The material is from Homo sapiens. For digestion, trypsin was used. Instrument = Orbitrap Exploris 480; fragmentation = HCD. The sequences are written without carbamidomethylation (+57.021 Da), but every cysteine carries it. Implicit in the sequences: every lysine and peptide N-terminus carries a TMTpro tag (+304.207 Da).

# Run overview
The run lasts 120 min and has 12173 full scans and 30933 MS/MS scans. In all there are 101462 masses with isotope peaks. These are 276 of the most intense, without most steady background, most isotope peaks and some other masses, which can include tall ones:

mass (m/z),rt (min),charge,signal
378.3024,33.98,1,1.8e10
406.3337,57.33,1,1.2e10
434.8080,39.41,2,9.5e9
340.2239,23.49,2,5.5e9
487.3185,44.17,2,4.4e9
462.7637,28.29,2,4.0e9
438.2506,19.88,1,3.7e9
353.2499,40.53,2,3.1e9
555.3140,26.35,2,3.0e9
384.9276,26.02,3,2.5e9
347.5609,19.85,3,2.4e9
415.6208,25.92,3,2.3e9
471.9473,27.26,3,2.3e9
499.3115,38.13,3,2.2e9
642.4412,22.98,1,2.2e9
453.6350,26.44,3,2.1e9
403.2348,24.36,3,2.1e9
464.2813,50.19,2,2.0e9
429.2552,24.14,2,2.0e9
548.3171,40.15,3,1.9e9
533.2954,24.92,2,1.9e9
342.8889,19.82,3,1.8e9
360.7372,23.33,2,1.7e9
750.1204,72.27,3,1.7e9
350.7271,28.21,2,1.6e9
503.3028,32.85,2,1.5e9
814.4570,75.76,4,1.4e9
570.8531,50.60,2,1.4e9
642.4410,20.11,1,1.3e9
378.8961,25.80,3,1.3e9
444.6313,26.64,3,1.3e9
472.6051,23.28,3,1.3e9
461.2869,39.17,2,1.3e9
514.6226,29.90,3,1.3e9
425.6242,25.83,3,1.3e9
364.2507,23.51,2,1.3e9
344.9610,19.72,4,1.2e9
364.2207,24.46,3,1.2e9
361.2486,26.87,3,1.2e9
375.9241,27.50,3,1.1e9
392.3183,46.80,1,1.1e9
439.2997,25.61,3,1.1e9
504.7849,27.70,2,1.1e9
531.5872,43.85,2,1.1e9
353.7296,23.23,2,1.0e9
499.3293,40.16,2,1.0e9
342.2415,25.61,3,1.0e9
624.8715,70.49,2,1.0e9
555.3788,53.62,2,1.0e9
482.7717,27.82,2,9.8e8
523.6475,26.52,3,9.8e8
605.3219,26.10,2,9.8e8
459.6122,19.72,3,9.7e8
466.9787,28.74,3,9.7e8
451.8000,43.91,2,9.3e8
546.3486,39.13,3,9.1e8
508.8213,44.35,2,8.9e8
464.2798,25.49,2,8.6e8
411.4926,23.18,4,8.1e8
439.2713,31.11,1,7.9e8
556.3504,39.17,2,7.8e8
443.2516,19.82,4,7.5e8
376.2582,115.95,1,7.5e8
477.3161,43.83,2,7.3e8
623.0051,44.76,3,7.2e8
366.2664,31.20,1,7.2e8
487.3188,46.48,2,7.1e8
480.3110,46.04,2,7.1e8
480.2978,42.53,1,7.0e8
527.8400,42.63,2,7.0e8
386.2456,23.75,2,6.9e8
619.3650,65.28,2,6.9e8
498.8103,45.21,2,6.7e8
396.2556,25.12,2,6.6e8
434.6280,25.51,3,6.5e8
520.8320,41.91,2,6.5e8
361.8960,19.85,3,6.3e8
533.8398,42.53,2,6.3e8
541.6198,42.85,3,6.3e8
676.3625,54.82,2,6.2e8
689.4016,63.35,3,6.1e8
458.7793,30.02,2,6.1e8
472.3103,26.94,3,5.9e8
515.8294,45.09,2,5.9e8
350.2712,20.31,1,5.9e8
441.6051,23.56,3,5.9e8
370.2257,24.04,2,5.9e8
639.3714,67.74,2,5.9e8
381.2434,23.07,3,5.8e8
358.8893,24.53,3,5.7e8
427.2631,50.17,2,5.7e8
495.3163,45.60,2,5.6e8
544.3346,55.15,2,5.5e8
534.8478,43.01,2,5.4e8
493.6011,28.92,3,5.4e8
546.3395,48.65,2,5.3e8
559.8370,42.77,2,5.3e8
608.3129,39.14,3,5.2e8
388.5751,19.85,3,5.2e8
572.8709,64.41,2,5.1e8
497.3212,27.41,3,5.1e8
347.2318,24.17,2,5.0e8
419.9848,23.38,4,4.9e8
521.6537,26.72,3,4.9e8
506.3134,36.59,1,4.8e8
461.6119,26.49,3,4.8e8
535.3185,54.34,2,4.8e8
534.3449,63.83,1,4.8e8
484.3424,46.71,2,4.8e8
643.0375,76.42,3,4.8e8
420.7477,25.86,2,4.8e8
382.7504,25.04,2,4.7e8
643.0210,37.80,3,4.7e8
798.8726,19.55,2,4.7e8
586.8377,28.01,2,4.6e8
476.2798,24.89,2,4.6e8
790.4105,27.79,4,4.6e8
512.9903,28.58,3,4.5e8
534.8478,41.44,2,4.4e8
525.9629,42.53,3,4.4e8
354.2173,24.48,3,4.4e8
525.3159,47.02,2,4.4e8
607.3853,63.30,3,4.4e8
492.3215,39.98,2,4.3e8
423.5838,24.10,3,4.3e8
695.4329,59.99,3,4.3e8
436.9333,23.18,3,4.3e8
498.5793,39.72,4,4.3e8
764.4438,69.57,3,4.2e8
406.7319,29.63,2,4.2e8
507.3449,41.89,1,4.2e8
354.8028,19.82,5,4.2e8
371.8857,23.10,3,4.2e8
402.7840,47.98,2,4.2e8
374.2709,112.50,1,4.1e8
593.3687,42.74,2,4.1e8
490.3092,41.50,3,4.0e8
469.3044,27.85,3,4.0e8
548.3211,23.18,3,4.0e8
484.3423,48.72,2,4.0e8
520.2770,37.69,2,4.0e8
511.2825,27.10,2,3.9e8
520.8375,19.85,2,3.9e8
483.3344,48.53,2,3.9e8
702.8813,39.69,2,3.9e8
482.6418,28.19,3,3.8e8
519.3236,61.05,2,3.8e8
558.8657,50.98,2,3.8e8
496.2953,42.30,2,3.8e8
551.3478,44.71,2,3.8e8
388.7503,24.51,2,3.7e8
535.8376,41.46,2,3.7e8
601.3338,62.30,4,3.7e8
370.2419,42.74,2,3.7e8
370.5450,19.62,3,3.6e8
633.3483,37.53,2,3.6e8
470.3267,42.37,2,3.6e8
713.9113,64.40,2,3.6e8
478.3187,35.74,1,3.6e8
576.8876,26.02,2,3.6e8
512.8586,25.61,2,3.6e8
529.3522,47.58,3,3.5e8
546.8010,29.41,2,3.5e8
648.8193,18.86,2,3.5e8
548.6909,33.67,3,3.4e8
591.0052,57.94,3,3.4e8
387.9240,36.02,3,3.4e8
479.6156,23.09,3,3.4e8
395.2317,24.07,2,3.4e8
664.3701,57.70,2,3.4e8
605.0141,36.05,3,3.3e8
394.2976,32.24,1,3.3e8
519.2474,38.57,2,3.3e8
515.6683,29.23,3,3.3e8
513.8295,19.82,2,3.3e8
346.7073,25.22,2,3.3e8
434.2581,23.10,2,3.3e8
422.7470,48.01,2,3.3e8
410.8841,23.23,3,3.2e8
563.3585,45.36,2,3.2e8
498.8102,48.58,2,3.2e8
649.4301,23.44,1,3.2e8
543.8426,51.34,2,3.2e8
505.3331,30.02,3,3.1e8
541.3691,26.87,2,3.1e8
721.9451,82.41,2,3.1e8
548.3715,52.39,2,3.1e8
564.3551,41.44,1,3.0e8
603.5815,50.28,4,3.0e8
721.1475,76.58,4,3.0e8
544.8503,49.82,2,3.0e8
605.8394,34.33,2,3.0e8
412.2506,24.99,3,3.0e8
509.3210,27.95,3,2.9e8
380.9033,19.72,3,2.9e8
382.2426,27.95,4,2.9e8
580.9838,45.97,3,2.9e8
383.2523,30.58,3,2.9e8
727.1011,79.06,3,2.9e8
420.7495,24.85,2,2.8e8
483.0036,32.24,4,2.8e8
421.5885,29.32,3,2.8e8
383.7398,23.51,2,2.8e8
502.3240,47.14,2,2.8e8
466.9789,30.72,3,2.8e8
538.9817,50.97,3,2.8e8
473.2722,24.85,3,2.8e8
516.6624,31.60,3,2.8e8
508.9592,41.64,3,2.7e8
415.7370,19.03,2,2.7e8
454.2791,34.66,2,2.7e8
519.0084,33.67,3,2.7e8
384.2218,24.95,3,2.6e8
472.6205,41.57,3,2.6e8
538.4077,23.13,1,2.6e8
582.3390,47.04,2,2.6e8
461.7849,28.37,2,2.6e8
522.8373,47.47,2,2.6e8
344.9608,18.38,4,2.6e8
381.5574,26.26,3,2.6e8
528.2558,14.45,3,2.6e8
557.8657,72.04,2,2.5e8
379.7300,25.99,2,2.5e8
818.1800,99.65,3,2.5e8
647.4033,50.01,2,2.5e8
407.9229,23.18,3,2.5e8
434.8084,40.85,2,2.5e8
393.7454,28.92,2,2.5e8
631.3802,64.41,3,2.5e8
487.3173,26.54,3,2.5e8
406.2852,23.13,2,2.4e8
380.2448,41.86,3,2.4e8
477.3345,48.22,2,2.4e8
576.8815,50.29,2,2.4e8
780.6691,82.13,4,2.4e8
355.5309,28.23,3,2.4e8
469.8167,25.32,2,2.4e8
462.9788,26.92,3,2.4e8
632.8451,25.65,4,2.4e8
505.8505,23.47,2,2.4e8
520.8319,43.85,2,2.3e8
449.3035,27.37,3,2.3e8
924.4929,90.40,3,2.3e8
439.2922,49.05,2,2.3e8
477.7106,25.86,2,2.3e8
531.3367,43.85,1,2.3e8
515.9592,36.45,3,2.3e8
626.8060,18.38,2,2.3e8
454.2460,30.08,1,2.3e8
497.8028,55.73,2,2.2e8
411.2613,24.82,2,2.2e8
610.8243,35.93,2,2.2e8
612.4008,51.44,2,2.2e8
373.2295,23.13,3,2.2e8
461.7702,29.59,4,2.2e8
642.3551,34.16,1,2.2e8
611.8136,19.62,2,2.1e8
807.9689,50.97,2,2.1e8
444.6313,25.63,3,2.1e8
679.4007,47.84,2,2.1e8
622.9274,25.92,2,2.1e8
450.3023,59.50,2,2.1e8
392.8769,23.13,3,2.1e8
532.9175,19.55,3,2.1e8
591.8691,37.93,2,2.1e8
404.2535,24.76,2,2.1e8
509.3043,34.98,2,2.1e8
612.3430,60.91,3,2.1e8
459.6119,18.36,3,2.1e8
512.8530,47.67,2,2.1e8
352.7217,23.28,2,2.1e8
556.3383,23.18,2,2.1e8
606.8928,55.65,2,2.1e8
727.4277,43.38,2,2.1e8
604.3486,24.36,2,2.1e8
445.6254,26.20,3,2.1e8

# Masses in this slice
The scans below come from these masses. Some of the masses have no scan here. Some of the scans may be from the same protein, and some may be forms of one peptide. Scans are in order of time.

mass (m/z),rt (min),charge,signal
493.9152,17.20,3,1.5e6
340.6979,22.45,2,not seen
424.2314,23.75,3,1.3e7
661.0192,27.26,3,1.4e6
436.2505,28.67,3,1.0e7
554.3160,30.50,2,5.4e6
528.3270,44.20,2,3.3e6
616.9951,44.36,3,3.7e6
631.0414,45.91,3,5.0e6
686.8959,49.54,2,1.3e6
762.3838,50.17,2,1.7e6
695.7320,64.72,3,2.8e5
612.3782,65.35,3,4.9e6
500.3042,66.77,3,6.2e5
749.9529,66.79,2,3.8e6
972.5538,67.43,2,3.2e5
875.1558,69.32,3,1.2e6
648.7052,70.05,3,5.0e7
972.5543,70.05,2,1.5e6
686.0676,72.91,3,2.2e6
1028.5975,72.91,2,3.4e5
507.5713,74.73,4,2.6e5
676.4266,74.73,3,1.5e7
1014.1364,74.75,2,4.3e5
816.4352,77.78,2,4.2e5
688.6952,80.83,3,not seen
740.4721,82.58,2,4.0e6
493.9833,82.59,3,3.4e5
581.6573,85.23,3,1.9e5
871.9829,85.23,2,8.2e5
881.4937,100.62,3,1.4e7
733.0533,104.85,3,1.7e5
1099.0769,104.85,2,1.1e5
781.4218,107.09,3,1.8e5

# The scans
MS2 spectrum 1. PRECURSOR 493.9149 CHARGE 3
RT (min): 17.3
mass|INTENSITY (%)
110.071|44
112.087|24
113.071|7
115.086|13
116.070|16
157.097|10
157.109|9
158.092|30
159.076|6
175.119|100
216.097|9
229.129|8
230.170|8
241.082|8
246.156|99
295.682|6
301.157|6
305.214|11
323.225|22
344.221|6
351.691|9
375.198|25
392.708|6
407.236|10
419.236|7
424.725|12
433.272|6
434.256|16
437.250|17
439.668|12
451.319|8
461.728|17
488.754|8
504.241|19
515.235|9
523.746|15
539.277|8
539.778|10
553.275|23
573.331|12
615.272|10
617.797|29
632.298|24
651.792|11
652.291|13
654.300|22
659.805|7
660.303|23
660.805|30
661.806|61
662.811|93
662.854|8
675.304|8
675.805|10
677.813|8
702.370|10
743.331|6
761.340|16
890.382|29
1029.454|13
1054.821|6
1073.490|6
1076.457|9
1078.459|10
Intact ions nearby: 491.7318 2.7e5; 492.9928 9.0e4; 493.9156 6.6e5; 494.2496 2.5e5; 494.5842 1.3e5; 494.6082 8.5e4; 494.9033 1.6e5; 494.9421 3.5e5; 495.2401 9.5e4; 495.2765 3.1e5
Labelled peaks: 175.119 = y1 +R, 246.156 = y2 +A, 375.198 = y3 +E, 504.241 = y4 +E, 632.298 = y5 +Q, 761.340 = y6 +E, 890.382 = y7 +Q(+0.98), 523.746 = y8²⁺ +R, 434.256 = b1 +E, 295.682 = b2²⁺ +R, 424.725 = b4²⁺ +Q(+0.98)E, 488.754 = b5²⁺ +Q, 553.275 = b6²⁺ +E, 617.797 = b7²⁺ +E, 157.109 = y1-H2O, 158.092 = y1-NH3, 229.129 = y2-NH3, 615.272 = y5-NH3, 743.331 = y6-H2O, 1029.454 = y8-NH3, 515.235 = y8-NH3²⁺, 573.331 = b2-NH3, 702.370 = b3-NH3, 351.691 = b3-NH3²⁺, 112.087 = R-NH3 immonium, 305.214 = cleaved tag
Proposed sequence: ERQ(+0.98)EQEEAR
Conf.: high

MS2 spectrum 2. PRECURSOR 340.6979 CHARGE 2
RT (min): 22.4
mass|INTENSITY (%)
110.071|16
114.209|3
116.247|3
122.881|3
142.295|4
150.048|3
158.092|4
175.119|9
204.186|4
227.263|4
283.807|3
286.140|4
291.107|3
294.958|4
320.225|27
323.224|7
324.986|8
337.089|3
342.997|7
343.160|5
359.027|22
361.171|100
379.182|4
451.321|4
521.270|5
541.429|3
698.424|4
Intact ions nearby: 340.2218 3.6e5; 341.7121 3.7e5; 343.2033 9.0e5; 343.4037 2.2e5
Labelled peaks: no assignments
Proposed sequence: no reliable match

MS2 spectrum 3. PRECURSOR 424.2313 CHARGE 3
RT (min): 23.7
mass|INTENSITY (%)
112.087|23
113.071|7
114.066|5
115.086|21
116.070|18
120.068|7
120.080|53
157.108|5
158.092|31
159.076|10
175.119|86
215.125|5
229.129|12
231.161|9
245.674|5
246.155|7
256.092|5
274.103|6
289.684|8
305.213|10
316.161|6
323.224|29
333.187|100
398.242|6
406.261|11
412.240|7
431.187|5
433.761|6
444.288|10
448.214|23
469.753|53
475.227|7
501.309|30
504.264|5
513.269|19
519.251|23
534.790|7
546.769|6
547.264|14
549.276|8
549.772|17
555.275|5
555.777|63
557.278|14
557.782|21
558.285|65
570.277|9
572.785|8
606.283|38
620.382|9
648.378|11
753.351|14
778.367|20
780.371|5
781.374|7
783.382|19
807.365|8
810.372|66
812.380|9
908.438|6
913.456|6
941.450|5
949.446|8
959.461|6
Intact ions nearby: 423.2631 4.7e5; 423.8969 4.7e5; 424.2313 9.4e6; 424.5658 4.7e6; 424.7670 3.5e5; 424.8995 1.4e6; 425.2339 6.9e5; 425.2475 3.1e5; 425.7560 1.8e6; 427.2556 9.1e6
Labelled peaks: 175.119 = y1 +R, 246.155 = y2 +A, 333.187 = y3 +S, 448.214 = y4 +N(+0.98), 519.251 = y5 +A, 606.283 = y6 +S, 753.351 = y7 +F, 810.372 = y8 +G, 231.161 = b1²⁺ +R, 412.240 = b5²⁺, 469.753 = b6²⁺ +N(+0.98), 513.269 = b7²⁺ +S, 157.108 = y1-H2O, 158.092 = y1-NH3, 229.129 = y2-NH3, 316.161 = y3-NH3, 431.187 = y4-NH3, 501.309 = b2-NH3, 648.378 = b3-NH3, 504.264 = b7-H2O²⁺, 159.076 = internal SA, 256.092 = internal SAN(+0.98)-H2O, 274.103 = internal SAN(+0.98), 112.087 = R-NH3 immonium, 120.080 = F immonium, 305.213 = cleaved tag
Proposed sequence: RGFSAN(+0.98)SAR
Conf.: high

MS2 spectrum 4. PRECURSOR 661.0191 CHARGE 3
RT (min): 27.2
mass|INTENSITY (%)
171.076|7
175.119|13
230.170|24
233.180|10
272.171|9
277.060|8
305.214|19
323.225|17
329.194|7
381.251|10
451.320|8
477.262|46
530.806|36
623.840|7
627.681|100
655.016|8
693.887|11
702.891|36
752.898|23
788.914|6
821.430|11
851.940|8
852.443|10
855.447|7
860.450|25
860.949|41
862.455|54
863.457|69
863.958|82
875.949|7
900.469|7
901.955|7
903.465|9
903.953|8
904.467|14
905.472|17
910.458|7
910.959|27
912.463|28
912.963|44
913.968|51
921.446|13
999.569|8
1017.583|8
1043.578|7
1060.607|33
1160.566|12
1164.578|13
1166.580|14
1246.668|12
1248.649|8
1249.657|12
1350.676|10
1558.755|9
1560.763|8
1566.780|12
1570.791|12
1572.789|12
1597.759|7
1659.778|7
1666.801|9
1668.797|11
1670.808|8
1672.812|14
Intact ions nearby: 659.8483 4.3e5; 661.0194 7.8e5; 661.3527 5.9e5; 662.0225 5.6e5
Labelled peaks: no assignments
Proposed sequence: no confident match

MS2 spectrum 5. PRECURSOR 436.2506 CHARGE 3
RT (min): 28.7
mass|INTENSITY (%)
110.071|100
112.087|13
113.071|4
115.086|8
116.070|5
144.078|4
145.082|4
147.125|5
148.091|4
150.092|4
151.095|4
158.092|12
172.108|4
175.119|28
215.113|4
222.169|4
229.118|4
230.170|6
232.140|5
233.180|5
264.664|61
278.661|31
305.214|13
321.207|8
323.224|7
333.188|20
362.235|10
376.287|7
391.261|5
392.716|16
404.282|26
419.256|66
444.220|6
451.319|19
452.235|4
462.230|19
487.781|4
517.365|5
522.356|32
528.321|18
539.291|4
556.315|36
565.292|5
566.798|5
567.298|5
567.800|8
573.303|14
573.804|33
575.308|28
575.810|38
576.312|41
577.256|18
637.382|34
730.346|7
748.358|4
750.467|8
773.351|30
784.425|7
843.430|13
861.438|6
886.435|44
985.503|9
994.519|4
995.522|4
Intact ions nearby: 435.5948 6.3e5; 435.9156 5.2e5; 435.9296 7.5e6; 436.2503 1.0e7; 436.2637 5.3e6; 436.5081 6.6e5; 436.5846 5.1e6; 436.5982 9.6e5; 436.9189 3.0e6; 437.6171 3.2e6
Labelled peaks: 175.119 = y1 +R, 232.140 = y2 +G, 333.188 = y3 +T, 462.230 = y4 +E, 577.256 = y5 +D, 452.235 = y8²⁺ +LGR, 404.282 = b1 +V, 517.365 = b2 +L, 487.781 = b6²⁺, 158.092 = y1-NH3, 215.113 = y2-NH3, 444.220 = y4-H2O, 773.351 = y7-NH3, 886.435 = y8-NH3, 376.287 = a1, 112.087 = R-NH3 immonium, 305.214 = cleaved tag
Proposed sequence: VLGRDETGR
Conf.: high

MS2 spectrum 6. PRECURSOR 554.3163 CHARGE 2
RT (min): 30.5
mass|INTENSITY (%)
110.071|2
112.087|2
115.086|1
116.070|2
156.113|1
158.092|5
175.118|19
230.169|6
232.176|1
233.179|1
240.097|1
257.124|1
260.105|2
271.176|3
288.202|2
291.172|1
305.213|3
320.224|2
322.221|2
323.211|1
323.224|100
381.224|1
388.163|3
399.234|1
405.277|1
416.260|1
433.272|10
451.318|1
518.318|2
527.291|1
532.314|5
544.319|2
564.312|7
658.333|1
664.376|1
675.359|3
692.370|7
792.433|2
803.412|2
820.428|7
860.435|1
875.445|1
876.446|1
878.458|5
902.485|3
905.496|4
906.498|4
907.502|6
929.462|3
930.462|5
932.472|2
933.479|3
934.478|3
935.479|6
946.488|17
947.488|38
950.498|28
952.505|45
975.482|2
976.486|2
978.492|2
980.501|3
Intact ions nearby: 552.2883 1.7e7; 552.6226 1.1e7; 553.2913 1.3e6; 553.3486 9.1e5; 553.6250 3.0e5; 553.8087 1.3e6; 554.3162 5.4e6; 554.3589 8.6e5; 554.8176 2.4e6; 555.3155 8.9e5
Labelled peaks: no assignments
Proposed sequence: none found

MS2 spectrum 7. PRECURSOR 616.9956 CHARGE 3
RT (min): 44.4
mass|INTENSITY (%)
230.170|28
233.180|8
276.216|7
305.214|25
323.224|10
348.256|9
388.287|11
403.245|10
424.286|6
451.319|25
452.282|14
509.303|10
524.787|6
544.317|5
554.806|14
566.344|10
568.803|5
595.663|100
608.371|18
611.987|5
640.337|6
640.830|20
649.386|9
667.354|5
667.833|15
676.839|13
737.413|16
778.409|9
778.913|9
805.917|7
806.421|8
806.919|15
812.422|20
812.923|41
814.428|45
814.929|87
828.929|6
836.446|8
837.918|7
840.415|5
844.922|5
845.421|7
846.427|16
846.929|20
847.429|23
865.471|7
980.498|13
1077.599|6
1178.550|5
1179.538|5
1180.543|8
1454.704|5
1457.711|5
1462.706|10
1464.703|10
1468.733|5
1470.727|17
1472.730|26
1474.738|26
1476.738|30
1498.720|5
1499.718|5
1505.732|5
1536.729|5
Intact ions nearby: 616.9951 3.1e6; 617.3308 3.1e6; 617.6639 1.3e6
Labelled peaks: 451.319 = y1 +K, 566.344 = y2 +D, 452.282 = b1 +F, 509.303 = b2 +G, 608.371 = b3 +V, 737.413 = b4 +E, 865.471 = b5 +Q, 980.498 = b6 +D, 568.803 = b7²⁺ +R, 649.386 = y3-CH4SO, 424.286 = a1, 595.663 = parent-CH4SO³⁺, 305.214 = cleaved tag
Proposed sequence: FGVEQDRM(+15.99)DK
Conf.: fairly high

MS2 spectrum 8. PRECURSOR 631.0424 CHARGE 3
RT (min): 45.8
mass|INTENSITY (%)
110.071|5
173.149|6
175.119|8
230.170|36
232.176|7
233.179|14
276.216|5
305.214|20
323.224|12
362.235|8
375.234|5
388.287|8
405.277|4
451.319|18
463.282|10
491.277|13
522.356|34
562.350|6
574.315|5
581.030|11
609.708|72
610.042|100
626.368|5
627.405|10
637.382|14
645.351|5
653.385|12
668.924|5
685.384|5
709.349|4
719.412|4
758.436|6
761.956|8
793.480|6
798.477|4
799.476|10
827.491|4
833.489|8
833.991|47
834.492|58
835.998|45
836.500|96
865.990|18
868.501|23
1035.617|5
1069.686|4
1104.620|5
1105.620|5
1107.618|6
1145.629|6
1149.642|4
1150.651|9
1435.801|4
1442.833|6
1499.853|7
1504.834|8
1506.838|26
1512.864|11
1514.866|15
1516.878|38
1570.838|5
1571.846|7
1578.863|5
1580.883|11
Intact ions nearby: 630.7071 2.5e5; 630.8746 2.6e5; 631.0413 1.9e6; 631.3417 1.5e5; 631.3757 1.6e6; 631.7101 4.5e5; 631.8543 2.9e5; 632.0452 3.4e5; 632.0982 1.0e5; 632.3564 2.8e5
Labelled peaks: 451.319 = y1 +K, 522.356 = y2 +A, 637.382 = y3 +D, 1069.686 = y4 +K, 627.405 = y6²⁺ +AL, 362.235 = b1 +G, 491.277 = b2 +E, 709.349 = b4 +M(+15.99)A, 685.384 = b7²⁺ +LKD, 1512.864 = y8-NH3, 574.315 = b3-CH4SO, 645.351 = b4-CH4SO, 758.436 = b5-CH4SO, 463.282 = a2, 609.708 = parent-CH4SO³⁺, 305.214 = cleaved tag, 610.042 = parent-CH4SO³⁺ M+1
Proposed sequence: GEM(+15.99)ALKDAK
Conf.: fairly high

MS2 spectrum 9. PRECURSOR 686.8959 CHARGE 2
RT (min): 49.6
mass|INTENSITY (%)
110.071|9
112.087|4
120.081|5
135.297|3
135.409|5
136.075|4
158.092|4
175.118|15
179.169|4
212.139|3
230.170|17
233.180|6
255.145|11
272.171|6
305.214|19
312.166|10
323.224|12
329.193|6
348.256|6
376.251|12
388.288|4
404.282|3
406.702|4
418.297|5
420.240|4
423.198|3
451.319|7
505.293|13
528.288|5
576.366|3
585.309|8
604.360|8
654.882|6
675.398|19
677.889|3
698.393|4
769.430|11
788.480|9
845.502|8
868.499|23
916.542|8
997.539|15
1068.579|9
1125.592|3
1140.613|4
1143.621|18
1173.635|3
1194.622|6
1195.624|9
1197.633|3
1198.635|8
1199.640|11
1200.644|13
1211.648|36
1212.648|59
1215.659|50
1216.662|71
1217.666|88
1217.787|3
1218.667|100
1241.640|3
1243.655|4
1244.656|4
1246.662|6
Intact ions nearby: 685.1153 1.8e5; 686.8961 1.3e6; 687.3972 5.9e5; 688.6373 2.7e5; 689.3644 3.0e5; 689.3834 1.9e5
Labelled peaks: 175.118 = y1 +R, 272.171 = y2 +P, 329.193 = y3 +G, 528.288 = y5 +AQ, 585.309 = y6 +G, 698.393 = y7 +L, 769.430 = y8 +A, 868.499 = y9 +V, 997.539 = y10 +E, 376.251 = b1 +A, 505.293 = b2 +E, 604.360 = b3 +V, 675.398 = b4 +A, 788.480 = b5 +L, 845.502 = b6 +G, 916.542 = b7 +A, 158.092 = y1-NH3, 255.145 = y2-NH3, 312.166 = y3-NH3, 348.256 = a1, 576.366 = a3, 677.889 = parent-H2O²⁺, 112.087 = R-NH3 immonium, 305.214 = cleaved tag
Proposed sequence: AEVALGAQGPR
Conf.: high

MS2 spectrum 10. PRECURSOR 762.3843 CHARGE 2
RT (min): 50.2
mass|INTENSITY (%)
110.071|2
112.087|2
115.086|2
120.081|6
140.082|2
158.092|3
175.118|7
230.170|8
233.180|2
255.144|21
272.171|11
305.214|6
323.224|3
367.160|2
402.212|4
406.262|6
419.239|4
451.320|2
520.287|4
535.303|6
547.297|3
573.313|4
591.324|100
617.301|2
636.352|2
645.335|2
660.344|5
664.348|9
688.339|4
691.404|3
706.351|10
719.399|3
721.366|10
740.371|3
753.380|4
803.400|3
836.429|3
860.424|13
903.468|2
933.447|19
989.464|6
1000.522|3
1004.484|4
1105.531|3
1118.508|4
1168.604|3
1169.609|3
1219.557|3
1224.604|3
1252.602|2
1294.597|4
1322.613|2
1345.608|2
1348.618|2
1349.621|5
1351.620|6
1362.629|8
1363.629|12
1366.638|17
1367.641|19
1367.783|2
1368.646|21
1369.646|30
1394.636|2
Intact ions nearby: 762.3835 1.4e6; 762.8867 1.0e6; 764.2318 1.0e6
Labelled peaks: 175.118 = y1 +R, 272.171 = y2 +P, 419.239 = y3 +F, 520.287 = y4 +T, 591.324 = y5 +A, 706.351 = y6 +D, 803.400 = y7 +P, 860.424 = y8 +G, 989.464 = y9 +E, 1118.508 = y10 +E, 406.262 = b1 +T, 535.303 = b2 +E, 664.348 = b3 +E, 721.366 = b4 +G, 933.447 = b6 +PD, 1004.484 = b7 +A, 1105.531 = b8 +T, 1252.602 = b9 +F, 158.092 = y1-NH3, 255.144 = y2-NH3, 573.313 = y5-H2O, 688.339 = y6-H2O, 636.352 = a3, 1224.604 = a9, 753.380 = parent-H2O²⁺, 112.087 = R-NH3 immonium, 120.081 = F immonium, 305.214 = cleaved tag
Proposed sequence: TEEGPDATFPR
Conf.: high

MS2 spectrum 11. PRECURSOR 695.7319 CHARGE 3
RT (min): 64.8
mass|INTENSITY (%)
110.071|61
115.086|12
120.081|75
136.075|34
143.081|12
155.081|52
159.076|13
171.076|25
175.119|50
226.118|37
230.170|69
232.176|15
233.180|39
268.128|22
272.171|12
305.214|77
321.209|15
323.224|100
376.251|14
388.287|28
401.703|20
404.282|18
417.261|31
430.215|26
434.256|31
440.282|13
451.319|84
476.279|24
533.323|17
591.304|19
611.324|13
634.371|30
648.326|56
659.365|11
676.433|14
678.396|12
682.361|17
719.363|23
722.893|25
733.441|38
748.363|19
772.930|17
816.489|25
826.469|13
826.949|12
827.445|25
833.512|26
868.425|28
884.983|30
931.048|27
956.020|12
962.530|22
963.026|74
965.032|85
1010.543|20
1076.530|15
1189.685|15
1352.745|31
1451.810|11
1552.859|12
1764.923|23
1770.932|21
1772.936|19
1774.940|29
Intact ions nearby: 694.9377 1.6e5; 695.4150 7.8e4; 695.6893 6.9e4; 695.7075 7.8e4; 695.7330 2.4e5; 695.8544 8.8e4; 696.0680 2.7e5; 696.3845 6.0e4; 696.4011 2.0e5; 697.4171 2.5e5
Labelled peaks: 451.319 = y1 +K, 833.512 = y4 +PER, 417.261 = y4²⁺, 1189.685 = y7 +NLE, 1352.745 = y8 +Y, 1451.810 = y9 +V, 1552.859 = y10 +T, 826.469 = y11²⁺ +V, 434.256 = b1 +E, 533.323 = b2 +V, 634.371 = b3 +T, 733.441 = b4 +V, 1010.543 = b6 +YN, 816.489 = y4-NH3, 136.075 = Y immonium, 305.214 = cleaved tag
Proposed sequence: EVTVYNLEPERK
Conf.: high

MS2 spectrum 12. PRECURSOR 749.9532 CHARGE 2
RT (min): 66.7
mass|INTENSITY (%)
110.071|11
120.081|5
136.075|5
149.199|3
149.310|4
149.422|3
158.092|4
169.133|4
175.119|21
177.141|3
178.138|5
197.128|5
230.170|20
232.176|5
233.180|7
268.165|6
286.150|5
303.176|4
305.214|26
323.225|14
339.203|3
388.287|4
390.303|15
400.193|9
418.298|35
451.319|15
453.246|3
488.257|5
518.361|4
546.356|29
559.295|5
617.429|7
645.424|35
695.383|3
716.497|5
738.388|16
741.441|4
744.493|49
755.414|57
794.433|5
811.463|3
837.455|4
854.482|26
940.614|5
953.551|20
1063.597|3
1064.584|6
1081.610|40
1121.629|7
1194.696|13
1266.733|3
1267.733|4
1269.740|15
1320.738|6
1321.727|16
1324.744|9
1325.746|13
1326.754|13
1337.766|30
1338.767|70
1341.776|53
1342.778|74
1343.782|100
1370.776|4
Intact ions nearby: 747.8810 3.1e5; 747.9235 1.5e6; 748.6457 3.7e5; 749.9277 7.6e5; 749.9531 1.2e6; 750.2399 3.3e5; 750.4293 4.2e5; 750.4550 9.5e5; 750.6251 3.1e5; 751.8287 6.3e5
Labelled peaks: 175.119 = y1 +R, 303.176 = y2 +Q, 488.257 = y4 +AN, 559.295 = y5 +A, 755.414 = y7 +PV, 854.482 = y8 +V, 953.551 = y9 +V, 1081.610 = y10 +Q, 418.298 = b1 +L, 546.356 = b2 +Q, 645.424 = b3 +V, 744.493 = b4 +V, 940.614 = b6 +PV, 158.092 = y1-NH3, 286.150 = y2-NH3, 400.193 = y3-NH3, 738.388 = y7-NH3, 837.455 = y8-NH3, 1064.584 = y10-NH3, 390.303 = a1, 518.361 = a2, 617.429 = a3, 716.497 = a4, 741.441 = parent-NH3²⁺, 169.133 = internal VP-CO, 197.128 = internal VP, 268.165 = internal PVA, 339.203 = internal PVAA, 453.246 = internal PVAAN, 305.214 = cleaved tag
Proposed sequence: LQVVPVAANQR
Conf.: high

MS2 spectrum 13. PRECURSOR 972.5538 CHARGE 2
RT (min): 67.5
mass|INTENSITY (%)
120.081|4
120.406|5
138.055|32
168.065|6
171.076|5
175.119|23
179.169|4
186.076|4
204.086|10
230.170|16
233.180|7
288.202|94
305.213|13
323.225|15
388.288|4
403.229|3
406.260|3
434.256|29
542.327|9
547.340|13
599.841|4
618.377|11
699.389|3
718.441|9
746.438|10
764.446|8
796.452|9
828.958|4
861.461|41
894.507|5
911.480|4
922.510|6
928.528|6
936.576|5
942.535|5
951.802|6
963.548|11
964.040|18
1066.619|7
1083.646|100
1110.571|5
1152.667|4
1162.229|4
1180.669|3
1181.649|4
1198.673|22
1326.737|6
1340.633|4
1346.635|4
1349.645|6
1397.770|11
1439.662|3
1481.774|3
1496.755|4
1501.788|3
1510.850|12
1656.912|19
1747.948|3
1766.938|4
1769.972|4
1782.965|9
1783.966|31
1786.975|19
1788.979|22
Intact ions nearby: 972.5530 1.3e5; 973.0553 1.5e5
Labelled peaks: 175.119 = y1 +R, 288.202 = y2 +L, 403.229 = y3 +D, 936.576 = y5 +KT, 1083.646 = y6 +F, 542.327 = y6²⁺, 1198.673 = y7 +D, 599.841 = y7²⁺, 1326.737 = y8 +Q, 1397.770 = y9 +A, 699.389 = y9²⁺, 1510.850 = y10 +I, 434.256 = b1 +E, 547.340 = b2 +I, 618.377 = b3 +A, 746.438 = b4 +Q, 861.461 = b5 +D, 1656.912 = b9, 828.958 = b9²⁺, 1066.619 = y6-NH3, 1180.669 = y7-H2O, 1181.649 = y7-NH3, 406.260 = a1, 718.441 = a4, 963.548 = parent-H2O²⁺, 964.040 = parent-NH3²⁺, 796.452 = internal DFKT, 120.081 = F immonium, 305.213 = cleaved tag
Proposed sequence: EIAQDFKTDLR
Conf.: high

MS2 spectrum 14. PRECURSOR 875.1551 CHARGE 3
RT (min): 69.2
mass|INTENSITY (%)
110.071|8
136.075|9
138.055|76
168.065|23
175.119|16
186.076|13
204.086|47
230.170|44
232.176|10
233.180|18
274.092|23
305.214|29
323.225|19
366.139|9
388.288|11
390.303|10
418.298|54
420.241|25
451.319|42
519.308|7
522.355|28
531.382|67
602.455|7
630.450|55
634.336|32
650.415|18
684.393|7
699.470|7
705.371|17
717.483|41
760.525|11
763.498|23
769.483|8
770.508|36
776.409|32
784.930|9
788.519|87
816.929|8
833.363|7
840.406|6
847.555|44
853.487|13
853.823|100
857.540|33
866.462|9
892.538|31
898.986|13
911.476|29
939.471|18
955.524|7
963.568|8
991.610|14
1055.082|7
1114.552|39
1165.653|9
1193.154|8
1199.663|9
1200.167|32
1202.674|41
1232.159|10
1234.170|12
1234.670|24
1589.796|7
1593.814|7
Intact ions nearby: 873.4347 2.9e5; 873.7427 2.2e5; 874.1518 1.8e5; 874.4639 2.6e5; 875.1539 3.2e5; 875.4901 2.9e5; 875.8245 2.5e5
Labelled peaks: 451.319 = y1 +K, 522.355 = y2 +A, 650.415 = y3 +Q, 763.498 = y4 +L, 892.538 = y5 +E, 991.610 = y6 +V, 769.483 = y8²⁺ +NK, 420.241 = b1 +D, 519.308 = b2 +V, 634.336 = b3 +D, 705.371 = b4 +A, 776.409 = b5 +A, 939.471 = b6 +Y, 816.929 = b9²⁺ +M(+15.99)NK, 866.462 = b10²⁺ +V, 911.476 = a6, 853.823 = parent-CH4SO³⁺, 136.075 = Y immonium, 305.214 = cleaved tag
Proposed sequence: DVDAAYM(+15.99)NKVELQAK
Conf.: high

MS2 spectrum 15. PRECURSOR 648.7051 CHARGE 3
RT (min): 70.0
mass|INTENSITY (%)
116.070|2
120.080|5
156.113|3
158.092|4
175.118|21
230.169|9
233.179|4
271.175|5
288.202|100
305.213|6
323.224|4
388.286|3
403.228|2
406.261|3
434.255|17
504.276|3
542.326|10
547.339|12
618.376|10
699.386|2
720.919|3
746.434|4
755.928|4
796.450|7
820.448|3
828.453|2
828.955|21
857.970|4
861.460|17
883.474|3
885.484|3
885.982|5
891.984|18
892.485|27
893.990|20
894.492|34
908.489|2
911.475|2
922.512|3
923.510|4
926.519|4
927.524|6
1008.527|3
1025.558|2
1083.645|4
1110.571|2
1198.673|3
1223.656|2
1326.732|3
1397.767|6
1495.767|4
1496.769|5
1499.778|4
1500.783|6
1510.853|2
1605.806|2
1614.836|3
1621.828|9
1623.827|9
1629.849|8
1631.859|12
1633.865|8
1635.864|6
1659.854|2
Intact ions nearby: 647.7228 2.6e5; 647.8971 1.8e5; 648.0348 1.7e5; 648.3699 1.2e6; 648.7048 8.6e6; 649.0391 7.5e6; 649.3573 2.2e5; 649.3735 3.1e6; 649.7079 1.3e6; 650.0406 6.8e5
Same neutral mass as scan 13, in a different charge state, but 3 min later. The peaks in common include scan 13's y3, y6, y6²⁺, y7, y8, y9, y9²⁺ and y10.
Labelled peaks: 175.118 = y1 +R, 288.202 = y2 +L, 403.228 = y3 +D, 504.276 = y4 +T, 1083.645 = y6 +FK, 542.326 = y6²⁺, 1198.673 = y7 +D, 1326.732 = y8 +Q, 1397.767 = y9 +A, 699.386 = y9²⁺, 1510.853 = y10 +I, 755.928 = y10²⁺, 434.255 = b1 +E, 547.339 = b2 +I, 618.376 = b3 +A, 746.434 = b4 +Q, 861.460 = b5 +D, 1008.527 = b6 +F, 720.919 = b7²⁺ +K, 828.955 = b9²⁺ +TD, 158.092 = y1-NH3, 271.175 = y2-NH3, 820.448 = b9-NH3²⁺, 406.261 = a1, 796.450 = internal DFKT, 120.080 = F immonium, 305.213 = cleaved tag
Proposed sequence: EIAQDFKTDLR
Conf.: high

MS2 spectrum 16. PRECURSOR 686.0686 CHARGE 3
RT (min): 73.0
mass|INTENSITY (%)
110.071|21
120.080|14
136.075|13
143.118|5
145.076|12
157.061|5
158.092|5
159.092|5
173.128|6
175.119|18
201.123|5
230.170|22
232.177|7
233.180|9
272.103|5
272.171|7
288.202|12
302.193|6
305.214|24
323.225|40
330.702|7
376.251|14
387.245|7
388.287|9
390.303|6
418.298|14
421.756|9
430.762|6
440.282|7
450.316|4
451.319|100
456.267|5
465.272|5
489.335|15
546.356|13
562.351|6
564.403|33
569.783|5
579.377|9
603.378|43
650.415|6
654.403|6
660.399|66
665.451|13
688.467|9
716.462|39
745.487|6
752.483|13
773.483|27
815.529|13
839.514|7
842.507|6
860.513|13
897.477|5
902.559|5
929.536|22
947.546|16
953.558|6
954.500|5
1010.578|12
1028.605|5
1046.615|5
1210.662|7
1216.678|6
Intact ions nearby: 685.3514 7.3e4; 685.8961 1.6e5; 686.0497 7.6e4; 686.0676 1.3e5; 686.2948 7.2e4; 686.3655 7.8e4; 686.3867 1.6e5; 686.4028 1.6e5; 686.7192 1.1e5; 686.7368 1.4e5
Labelled peaks: 451.319 = y1 +K, 564.403 = y2 +I, 665.451 = y3 +T, 752.483 = y4 +S, 839.514 = y5 +S, 953.558 = y7 +GG, 1010.578 = y8 +G, 376.251 = b1 +A, 489.335 = b2 +I, 546.356 = b3 +G, 603.378 = b4 +G, 660.399 = b5 +G, 773.483 = b6 +L, 860.513 = b7 +S, 947.546 = b8 +S, 1046.615 = b9 +V, 842.507 = b7-H2O, 929.536 = b8-H2O, 1028.605 = b9-H2O, 745.487 = a6, 173.128 = internal LS-CO, 201.123 = internal LS, 305.214 = cleaved tag
Proposed sequence: AIGGGLSSVGGGSSTIK
Conf.: high

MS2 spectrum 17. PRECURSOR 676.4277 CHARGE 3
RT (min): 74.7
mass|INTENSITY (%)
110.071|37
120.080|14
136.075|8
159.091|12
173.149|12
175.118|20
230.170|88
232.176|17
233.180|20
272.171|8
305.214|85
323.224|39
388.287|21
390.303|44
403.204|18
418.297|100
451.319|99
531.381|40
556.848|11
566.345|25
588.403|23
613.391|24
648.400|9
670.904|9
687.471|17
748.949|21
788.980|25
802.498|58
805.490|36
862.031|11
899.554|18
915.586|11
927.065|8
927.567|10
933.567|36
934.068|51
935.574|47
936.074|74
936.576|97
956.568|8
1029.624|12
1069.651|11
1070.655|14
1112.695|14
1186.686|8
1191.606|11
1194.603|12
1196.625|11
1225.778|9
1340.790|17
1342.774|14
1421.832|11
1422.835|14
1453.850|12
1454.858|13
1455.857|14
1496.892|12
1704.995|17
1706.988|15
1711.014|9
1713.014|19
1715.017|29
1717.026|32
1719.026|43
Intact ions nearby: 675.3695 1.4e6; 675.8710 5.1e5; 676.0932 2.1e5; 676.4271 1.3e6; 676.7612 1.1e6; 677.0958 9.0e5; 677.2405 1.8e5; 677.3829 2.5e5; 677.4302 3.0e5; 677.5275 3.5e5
Labelled peaks: 451.319 = y1 +K, 566.345 = y2 +D, 1112.695 = y4 +NK, 556.848 = y4²⁺, 1225.778 = y5 +I, 613.391 = y5²⁺, 1340.790 = y6 +D, 670.904 = y6²⁺, 1496.892 = y8 +GV, 748.949 = y8²⁺, 805.490 = y9²⁺ +I, 418.297 = b1 +I, 531.381 = b2 +I, 588.403 = b3 +G, 687.471 = b4 +V, 802.498 = b5 +D, 915.586 = b6 +I, 1029.624 = b7 +N, 788.980 = b9²⁺ +KD, 1422.835 = y7-NH3, 390.303 = a1, 305.214 = cleaved tag
Proposed sequence: IIGVDINKDK
Conf.: high

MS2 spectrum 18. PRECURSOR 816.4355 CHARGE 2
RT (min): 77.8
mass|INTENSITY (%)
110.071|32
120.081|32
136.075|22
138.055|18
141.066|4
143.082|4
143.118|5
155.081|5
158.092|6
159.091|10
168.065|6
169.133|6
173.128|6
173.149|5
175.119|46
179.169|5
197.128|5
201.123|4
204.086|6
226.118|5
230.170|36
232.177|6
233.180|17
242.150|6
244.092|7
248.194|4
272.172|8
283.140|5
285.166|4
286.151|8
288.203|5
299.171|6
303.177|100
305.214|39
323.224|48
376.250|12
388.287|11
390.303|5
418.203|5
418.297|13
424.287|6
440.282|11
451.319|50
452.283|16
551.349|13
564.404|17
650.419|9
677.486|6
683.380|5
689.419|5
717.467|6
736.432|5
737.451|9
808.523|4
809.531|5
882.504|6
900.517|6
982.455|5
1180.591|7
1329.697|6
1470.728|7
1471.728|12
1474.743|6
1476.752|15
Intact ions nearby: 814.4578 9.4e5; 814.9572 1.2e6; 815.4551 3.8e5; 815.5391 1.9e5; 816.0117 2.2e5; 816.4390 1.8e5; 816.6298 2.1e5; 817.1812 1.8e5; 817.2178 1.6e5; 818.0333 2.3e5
Labelled peaks: 175.119 = y1 +R, 303.177 = y2 +Q, 418.203 = y3 +N(+0.98), 982.455 = y9, 1180.591 = y11 +VV, 452.283 = b1 +F, 551.349 = b2 +V, 650.419 = b3 +V, 737.451 = b4 +S, 900.517 = b5 +Y, 1329.697 = b10, 158.092 = y1-NH3, 285.166 = y2-H2O, 286.151 = y2-NH3, 882.504 = b5-H2O, 424.287 = a1, 244.092 = internal AGN(+0.98), 120.081 = F immonium, 136.075 = Y immonium, 305.214 = cleaved tag
Proposed sequence: FVVSYVSAGN(+0.98)QR
Conf.: high

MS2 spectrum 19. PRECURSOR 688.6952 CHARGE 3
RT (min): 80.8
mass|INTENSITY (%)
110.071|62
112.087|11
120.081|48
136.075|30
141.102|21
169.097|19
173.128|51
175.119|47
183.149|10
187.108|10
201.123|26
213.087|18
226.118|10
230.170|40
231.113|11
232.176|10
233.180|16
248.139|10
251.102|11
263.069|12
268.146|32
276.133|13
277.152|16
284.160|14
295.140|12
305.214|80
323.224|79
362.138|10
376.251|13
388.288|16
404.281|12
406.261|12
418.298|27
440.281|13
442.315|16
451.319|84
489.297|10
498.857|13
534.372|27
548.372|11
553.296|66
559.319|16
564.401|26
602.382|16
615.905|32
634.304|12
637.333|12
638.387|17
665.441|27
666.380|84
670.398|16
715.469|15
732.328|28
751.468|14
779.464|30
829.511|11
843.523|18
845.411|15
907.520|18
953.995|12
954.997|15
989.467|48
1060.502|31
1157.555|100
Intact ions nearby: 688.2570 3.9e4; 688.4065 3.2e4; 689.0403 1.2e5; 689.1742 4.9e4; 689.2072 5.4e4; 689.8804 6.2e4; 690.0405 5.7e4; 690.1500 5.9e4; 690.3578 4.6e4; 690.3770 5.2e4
Labelled peaks: 175.119 = y1 +R, 732.328 = y6, 845.411 = y7 +L, 989.467 = y9 +GS, 1060.502 = y10 +A, 1157.555 = y11 +P, 406.261 = b1 +T, 553.296 = b2 +M(+15.99), 666.380 = b3 +L, 779.464 = b4 +L, 907.520 = b5 +Q, 634.304 = y12-H2O²⁺, 489.297 = b2-CH4SO, 602.382 = b3-CH4SO, 715.469 = b4-CH4SO, 843.523 = b5-CH4SO, 638.387 = a3, 751.468 = a4, 226.118 = internal PAG, 112.087 = R-NH3 immonium, 136.075 = Y immonium, 305.214 = cleaved tag
Proposed sequence: TM(+15.99)LLQPAGSLGSYSYR
Conf.: high

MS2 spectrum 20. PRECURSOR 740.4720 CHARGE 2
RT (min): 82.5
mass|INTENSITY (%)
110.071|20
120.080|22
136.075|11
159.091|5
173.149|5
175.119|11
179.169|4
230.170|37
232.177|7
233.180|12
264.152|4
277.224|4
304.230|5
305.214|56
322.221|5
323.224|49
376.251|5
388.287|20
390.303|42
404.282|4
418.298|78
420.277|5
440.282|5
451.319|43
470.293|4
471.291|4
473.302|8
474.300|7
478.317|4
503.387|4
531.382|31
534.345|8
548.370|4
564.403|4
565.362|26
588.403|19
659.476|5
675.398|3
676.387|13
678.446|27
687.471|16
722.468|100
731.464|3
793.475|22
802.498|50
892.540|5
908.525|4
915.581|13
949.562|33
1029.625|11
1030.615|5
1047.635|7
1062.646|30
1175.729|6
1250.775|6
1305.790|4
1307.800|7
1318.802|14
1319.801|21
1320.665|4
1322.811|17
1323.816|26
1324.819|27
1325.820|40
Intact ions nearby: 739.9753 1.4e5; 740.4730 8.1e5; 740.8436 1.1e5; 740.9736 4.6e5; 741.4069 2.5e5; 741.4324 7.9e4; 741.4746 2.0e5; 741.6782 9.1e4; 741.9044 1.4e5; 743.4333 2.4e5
Compared with scan 17, this peptide measures about 547.33 Da lighter. Recurring here: that scan's b1, b2, b3, b4, b5, b6, b7 and y1. Moved by the same mass: scan 17's y4 to 565.362 (y2 here), y5 to 678.446 (y3 here), y6 to 793.475 (y4 here), y8 to 949.562 (y6 here).
Labelled peaks: 451.319 = y1 +K, 565.362 = y2 +N, 678.446 = y3 +I, 793.475 = y4 +D, 892.540 = y5 +V, 949.562 = y6 +G, 1062.646 = y7 +I, 418.298 = b1 +I, 531.382 = b2 +I, 588.403 = b3 +G, 687.471 = b4 +V, 802.498 = b5 +D, 915.581 = b6 +I, 1029.625 = b7 +N, 390.303 = a1, 503.387 = a2, 659.476 = a4, 731.464 = parent-H2O²⁺, 305.214 = cleaved tag
Proposed sequence: IIGVDINK
Conf.: high

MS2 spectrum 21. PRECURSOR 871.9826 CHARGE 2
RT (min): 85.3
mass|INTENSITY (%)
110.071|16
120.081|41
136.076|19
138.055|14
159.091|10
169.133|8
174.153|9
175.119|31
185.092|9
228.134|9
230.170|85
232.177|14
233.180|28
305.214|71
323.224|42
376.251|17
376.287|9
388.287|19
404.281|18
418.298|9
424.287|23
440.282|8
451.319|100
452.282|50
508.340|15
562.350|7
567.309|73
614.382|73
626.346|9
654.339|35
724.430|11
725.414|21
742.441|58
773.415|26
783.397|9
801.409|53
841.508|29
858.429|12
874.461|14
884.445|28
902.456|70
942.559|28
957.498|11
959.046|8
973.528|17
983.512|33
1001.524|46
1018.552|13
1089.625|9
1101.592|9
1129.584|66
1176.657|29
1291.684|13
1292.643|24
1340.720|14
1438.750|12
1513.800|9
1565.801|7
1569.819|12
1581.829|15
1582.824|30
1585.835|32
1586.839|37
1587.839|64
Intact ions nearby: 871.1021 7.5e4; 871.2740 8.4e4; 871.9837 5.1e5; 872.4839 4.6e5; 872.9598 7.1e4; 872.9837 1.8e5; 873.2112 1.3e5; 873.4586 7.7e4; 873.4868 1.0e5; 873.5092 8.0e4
Labelled peaks: 451.319 = y1 +K, 614.382 = y2 +Y, 742.441 = y3 +Q, 841.508 = y4 +V, 942.559 = y5 +T, 1089.625 = y6 +F, 1176.657 = y7 +S, 1291.684 = y8 +D, 452.282 = b1 +F, 567.309 = b2 +D, 654.339 = b3 +S, 801.409 = b4 +F, 902.456 = b5 +T, 1001.524 = b6 +V, 1129.584 = b7 +Q, 1292.643 = b8 +Y, 724.430 = y3-H2O, 725.414 = y3-NH3, 783.397 = b4-H2O, 884.445 = b5-H2O, 983.512 = b6-H2O, 424.287 = a1, 626.346 = a3, 773.415 = a4, 874.461 = a5, 973.528 = a6, 1101.592 = a7, 228.134 = internal VQ, 120.081 = F immonium, 136.076 = Y immonium, 305.214 = cleaved tag
Proposed sequence: FDSFTVQYK
Conf.: high

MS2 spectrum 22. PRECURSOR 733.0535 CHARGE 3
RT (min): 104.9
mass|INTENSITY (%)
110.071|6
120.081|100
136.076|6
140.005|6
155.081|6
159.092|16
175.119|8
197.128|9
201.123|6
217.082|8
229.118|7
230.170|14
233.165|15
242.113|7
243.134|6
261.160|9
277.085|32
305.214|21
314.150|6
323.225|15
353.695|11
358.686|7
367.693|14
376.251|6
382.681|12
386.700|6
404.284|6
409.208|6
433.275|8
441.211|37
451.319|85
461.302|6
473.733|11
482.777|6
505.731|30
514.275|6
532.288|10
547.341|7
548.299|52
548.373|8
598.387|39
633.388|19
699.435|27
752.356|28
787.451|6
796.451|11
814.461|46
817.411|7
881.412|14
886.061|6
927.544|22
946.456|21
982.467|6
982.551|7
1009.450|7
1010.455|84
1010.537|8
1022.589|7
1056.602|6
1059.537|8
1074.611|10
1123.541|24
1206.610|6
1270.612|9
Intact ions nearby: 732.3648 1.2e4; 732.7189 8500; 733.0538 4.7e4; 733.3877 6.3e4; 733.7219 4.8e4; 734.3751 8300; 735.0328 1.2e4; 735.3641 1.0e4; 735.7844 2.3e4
Labelled peaks: 451.319 = y1 +K, 598.387 = y2 +F, 699.435 = y3 +T, 814.461 = y4 +D, 927.544 = y5 +I, 1074.611 = y6 +F, 433.275 = b1 +Q, 548.299 = b2 +D, 881.412 = b4 +WM(+15.99), 1010.455 = b5 +E, 1123.541 = b6 +L, 1270.612 = b7 +F, 796.451 = y4-H2O, 1056.602 = y6-H2O, 817.411 = b4-CH4SO, 946.456 = b5-CH4SO, 1059.537 = b6-CH4SO, 1206.610 = b7-CH4SO, 982.467 = a5, 201.123 = internal ID-CO, 217.082 = internal DT, 229.118 = internal ID, 233.165 = internal LF-CO, 243.134 = internal EL, 261.160 = internal LF, 277.085 = internal M(+15.99)E, 120.081 = F immonium, 159.092 = W immonium, 305.214 = cleaved tag
Proposed sequence: QDWM(+15.99)ELFIDTFK
Conf.: high

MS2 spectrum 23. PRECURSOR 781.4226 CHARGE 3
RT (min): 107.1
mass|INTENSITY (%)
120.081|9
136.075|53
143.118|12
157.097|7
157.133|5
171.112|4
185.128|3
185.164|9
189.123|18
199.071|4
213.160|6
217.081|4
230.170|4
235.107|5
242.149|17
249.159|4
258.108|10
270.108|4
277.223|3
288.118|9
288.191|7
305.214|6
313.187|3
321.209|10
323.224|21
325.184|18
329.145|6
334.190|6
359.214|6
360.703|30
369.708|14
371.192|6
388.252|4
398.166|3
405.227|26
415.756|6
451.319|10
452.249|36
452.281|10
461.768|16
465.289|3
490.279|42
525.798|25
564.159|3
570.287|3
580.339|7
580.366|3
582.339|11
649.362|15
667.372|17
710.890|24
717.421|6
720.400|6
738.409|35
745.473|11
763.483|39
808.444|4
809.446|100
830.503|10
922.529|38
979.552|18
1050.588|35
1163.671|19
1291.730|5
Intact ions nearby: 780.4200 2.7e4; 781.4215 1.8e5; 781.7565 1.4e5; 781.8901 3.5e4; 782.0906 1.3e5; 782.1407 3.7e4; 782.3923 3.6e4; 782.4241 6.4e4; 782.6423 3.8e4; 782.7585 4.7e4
Labelled peaks: 189.123 = y2 +GL, 288.191 = y3 +V, 452.281 = b1 +F, 580.339 = b2 +Q, 667.372 = b3 +S, 738.409 = b4 +A, 809.446 = b5 +A, 922.529 = b6 +I, 979.552 = b7 +G, 1050.588 = b8 +A, 1163.671 = b9 +L, 1291.730 = b10 +Q, 171.112 = y2-H2O, 649.362 = b3-H2O, 720.400 = b4-H2O, 157.097 = internal VG, 157.133 = internal AI-CO, 185.128 = internal AI, 185.164 = internal LV-CO, 199.071 = internal SE-H2O, 213.160 = internal LV, 217.081 = internal SE, 235.107 = internal AY, 242.149 = internal LQ, 258.108 = internal QE, 270.108 = internal EAS-H2O, 288.118 = internal EAS, 313.187 = internal ALQ, 329.145 = internal QEA, 371.192 = internal LQE, 120.081 = F immonium, 136.075 = Y immonium, 305.214 = cleaved tag
Proposed sequence: FQSAAIGALQEASEAYLVGL
Conf.: high

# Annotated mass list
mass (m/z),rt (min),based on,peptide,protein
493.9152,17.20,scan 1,ERQ(+0.98)EQEEAR,CTTN
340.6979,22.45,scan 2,unlabelled,-
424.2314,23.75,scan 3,RGFSAN(+0.98)SAR,"KRT6A (or a close relative), a contaminant"
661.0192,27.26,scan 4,unlabelled,-
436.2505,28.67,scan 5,VLGRDETGR,TNXB
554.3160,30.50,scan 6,unlabelled,-
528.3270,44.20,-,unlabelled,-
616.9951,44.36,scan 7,FGVEQDRM(+15.99)DK,CTTN
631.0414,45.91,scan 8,GEM(+15.99)ALKDAK,"KRT6A (or a close relative), a contaminant"
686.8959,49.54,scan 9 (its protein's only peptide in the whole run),AEVALGAQGPR,SCARF2 (rests on one peptide)
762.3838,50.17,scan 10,TEEGPDATFPR,COL6A2
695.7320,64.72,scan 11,EVTVYNLEPERK,TNXB
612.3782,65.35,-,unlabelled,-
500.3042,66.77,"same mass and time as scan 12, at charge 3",LQVVPVAANQR,TNXB
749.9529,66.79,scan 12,LQVVPVAANQR,TNXB
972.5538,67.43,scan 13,EIAQDFKTDLR,H3-3A (or a close relative)
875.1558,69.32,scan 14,DVDAAYM(+15.99)NKVELQAK,"KRT6A (or a close relative), a contaminant"
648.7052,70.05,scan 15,EIAQDFKTDLR,H3-3A (or a close relative)
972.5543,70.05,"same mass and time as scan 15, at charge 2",EIAQDFKTDLR,H3-3A (or a close relative)
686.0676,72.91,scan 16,AIGGGLSSVGGGSSTIK,"KRT6A (or a close relative), a contaminant"
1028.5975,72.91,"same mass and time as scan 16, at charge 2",AIGGGLSSVGGGSSTIK,"KRT6A (or a close relative), a contaminant"
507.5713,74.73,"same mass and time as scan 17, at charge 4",IIGVDINKDK,ADH5
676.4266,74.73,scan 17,IIGVDINKDK,ADH5
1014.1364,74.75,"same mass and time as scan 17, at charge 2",IIGVDINKDK,ADH5
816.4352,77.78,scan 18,FVVSYVSAGN(+0.98)QR,TNXB
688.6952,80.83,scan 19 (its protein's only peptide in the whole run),TM(+15.99)LLQPAGSLGSYSYR,PTGDS (rests on one peptide)
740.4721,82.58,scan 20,IIGVDINK,ADH5
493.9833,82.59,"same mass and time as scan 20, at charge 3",IIGVDINK,ADH5
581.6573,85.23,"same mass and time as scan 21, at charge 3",FDSFTVQYK,TNXB
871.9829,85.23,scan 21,FDSFTVQYK,TNXB
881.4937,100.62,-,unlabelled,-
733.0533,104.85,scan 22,QDWM(+15.99)ELFIDTFK,COL6A2
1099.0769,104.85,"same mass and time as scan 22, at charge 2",QDWM(+15.99)ELFIDTFK,COL6A2
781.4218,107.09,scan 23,FQSAAIGALQEASEAYLVGL,H3-3A

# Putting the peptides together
- Scans 1 and 7: 2 peptides of Src substrate cortactin (CTTN, Q14247). These scans cover residues 88-97 and 380-388 of its 550 residues.
- Scans 3, 8, 14 and 16: 4 peptides of Keratin, type II cytoskeletal 6A (KRT6A, P02538), a common contaminant. These scans cover residues 16-24, 273-287, 416-424 and 534-550 of its 564 residues. Each could also come from a close relative.
- Scans 5, 11, 12, 18 and 21: 5 peptides of Tenascin-X (TNXB, P22105). These scans cover residues 870-881, 968-976, 1399-1407, 1526-1537 and 3396-3406 of its 4244 residues.
- Scans 10 and 22: 2 peptides of Isoform 2C2A of Collagen alpha-2(VI) chain (COL6A2, P12110-2). These scans cover residues 836-846 and 890-901 of its 918 residues.
- Scans 13, 15 and 23: 2 peptides of Histone H3.3 (H3-3A, P84243). These scans cover residues 74-104 of its 136 residues. 1 of the peptides could also come from a close relative.
- Scans 17 and 20: 2 peptides of Alcohol dehydrogenase class-3 (ADH5, P11766). These scans cover residues 219-228 of its 374 residues.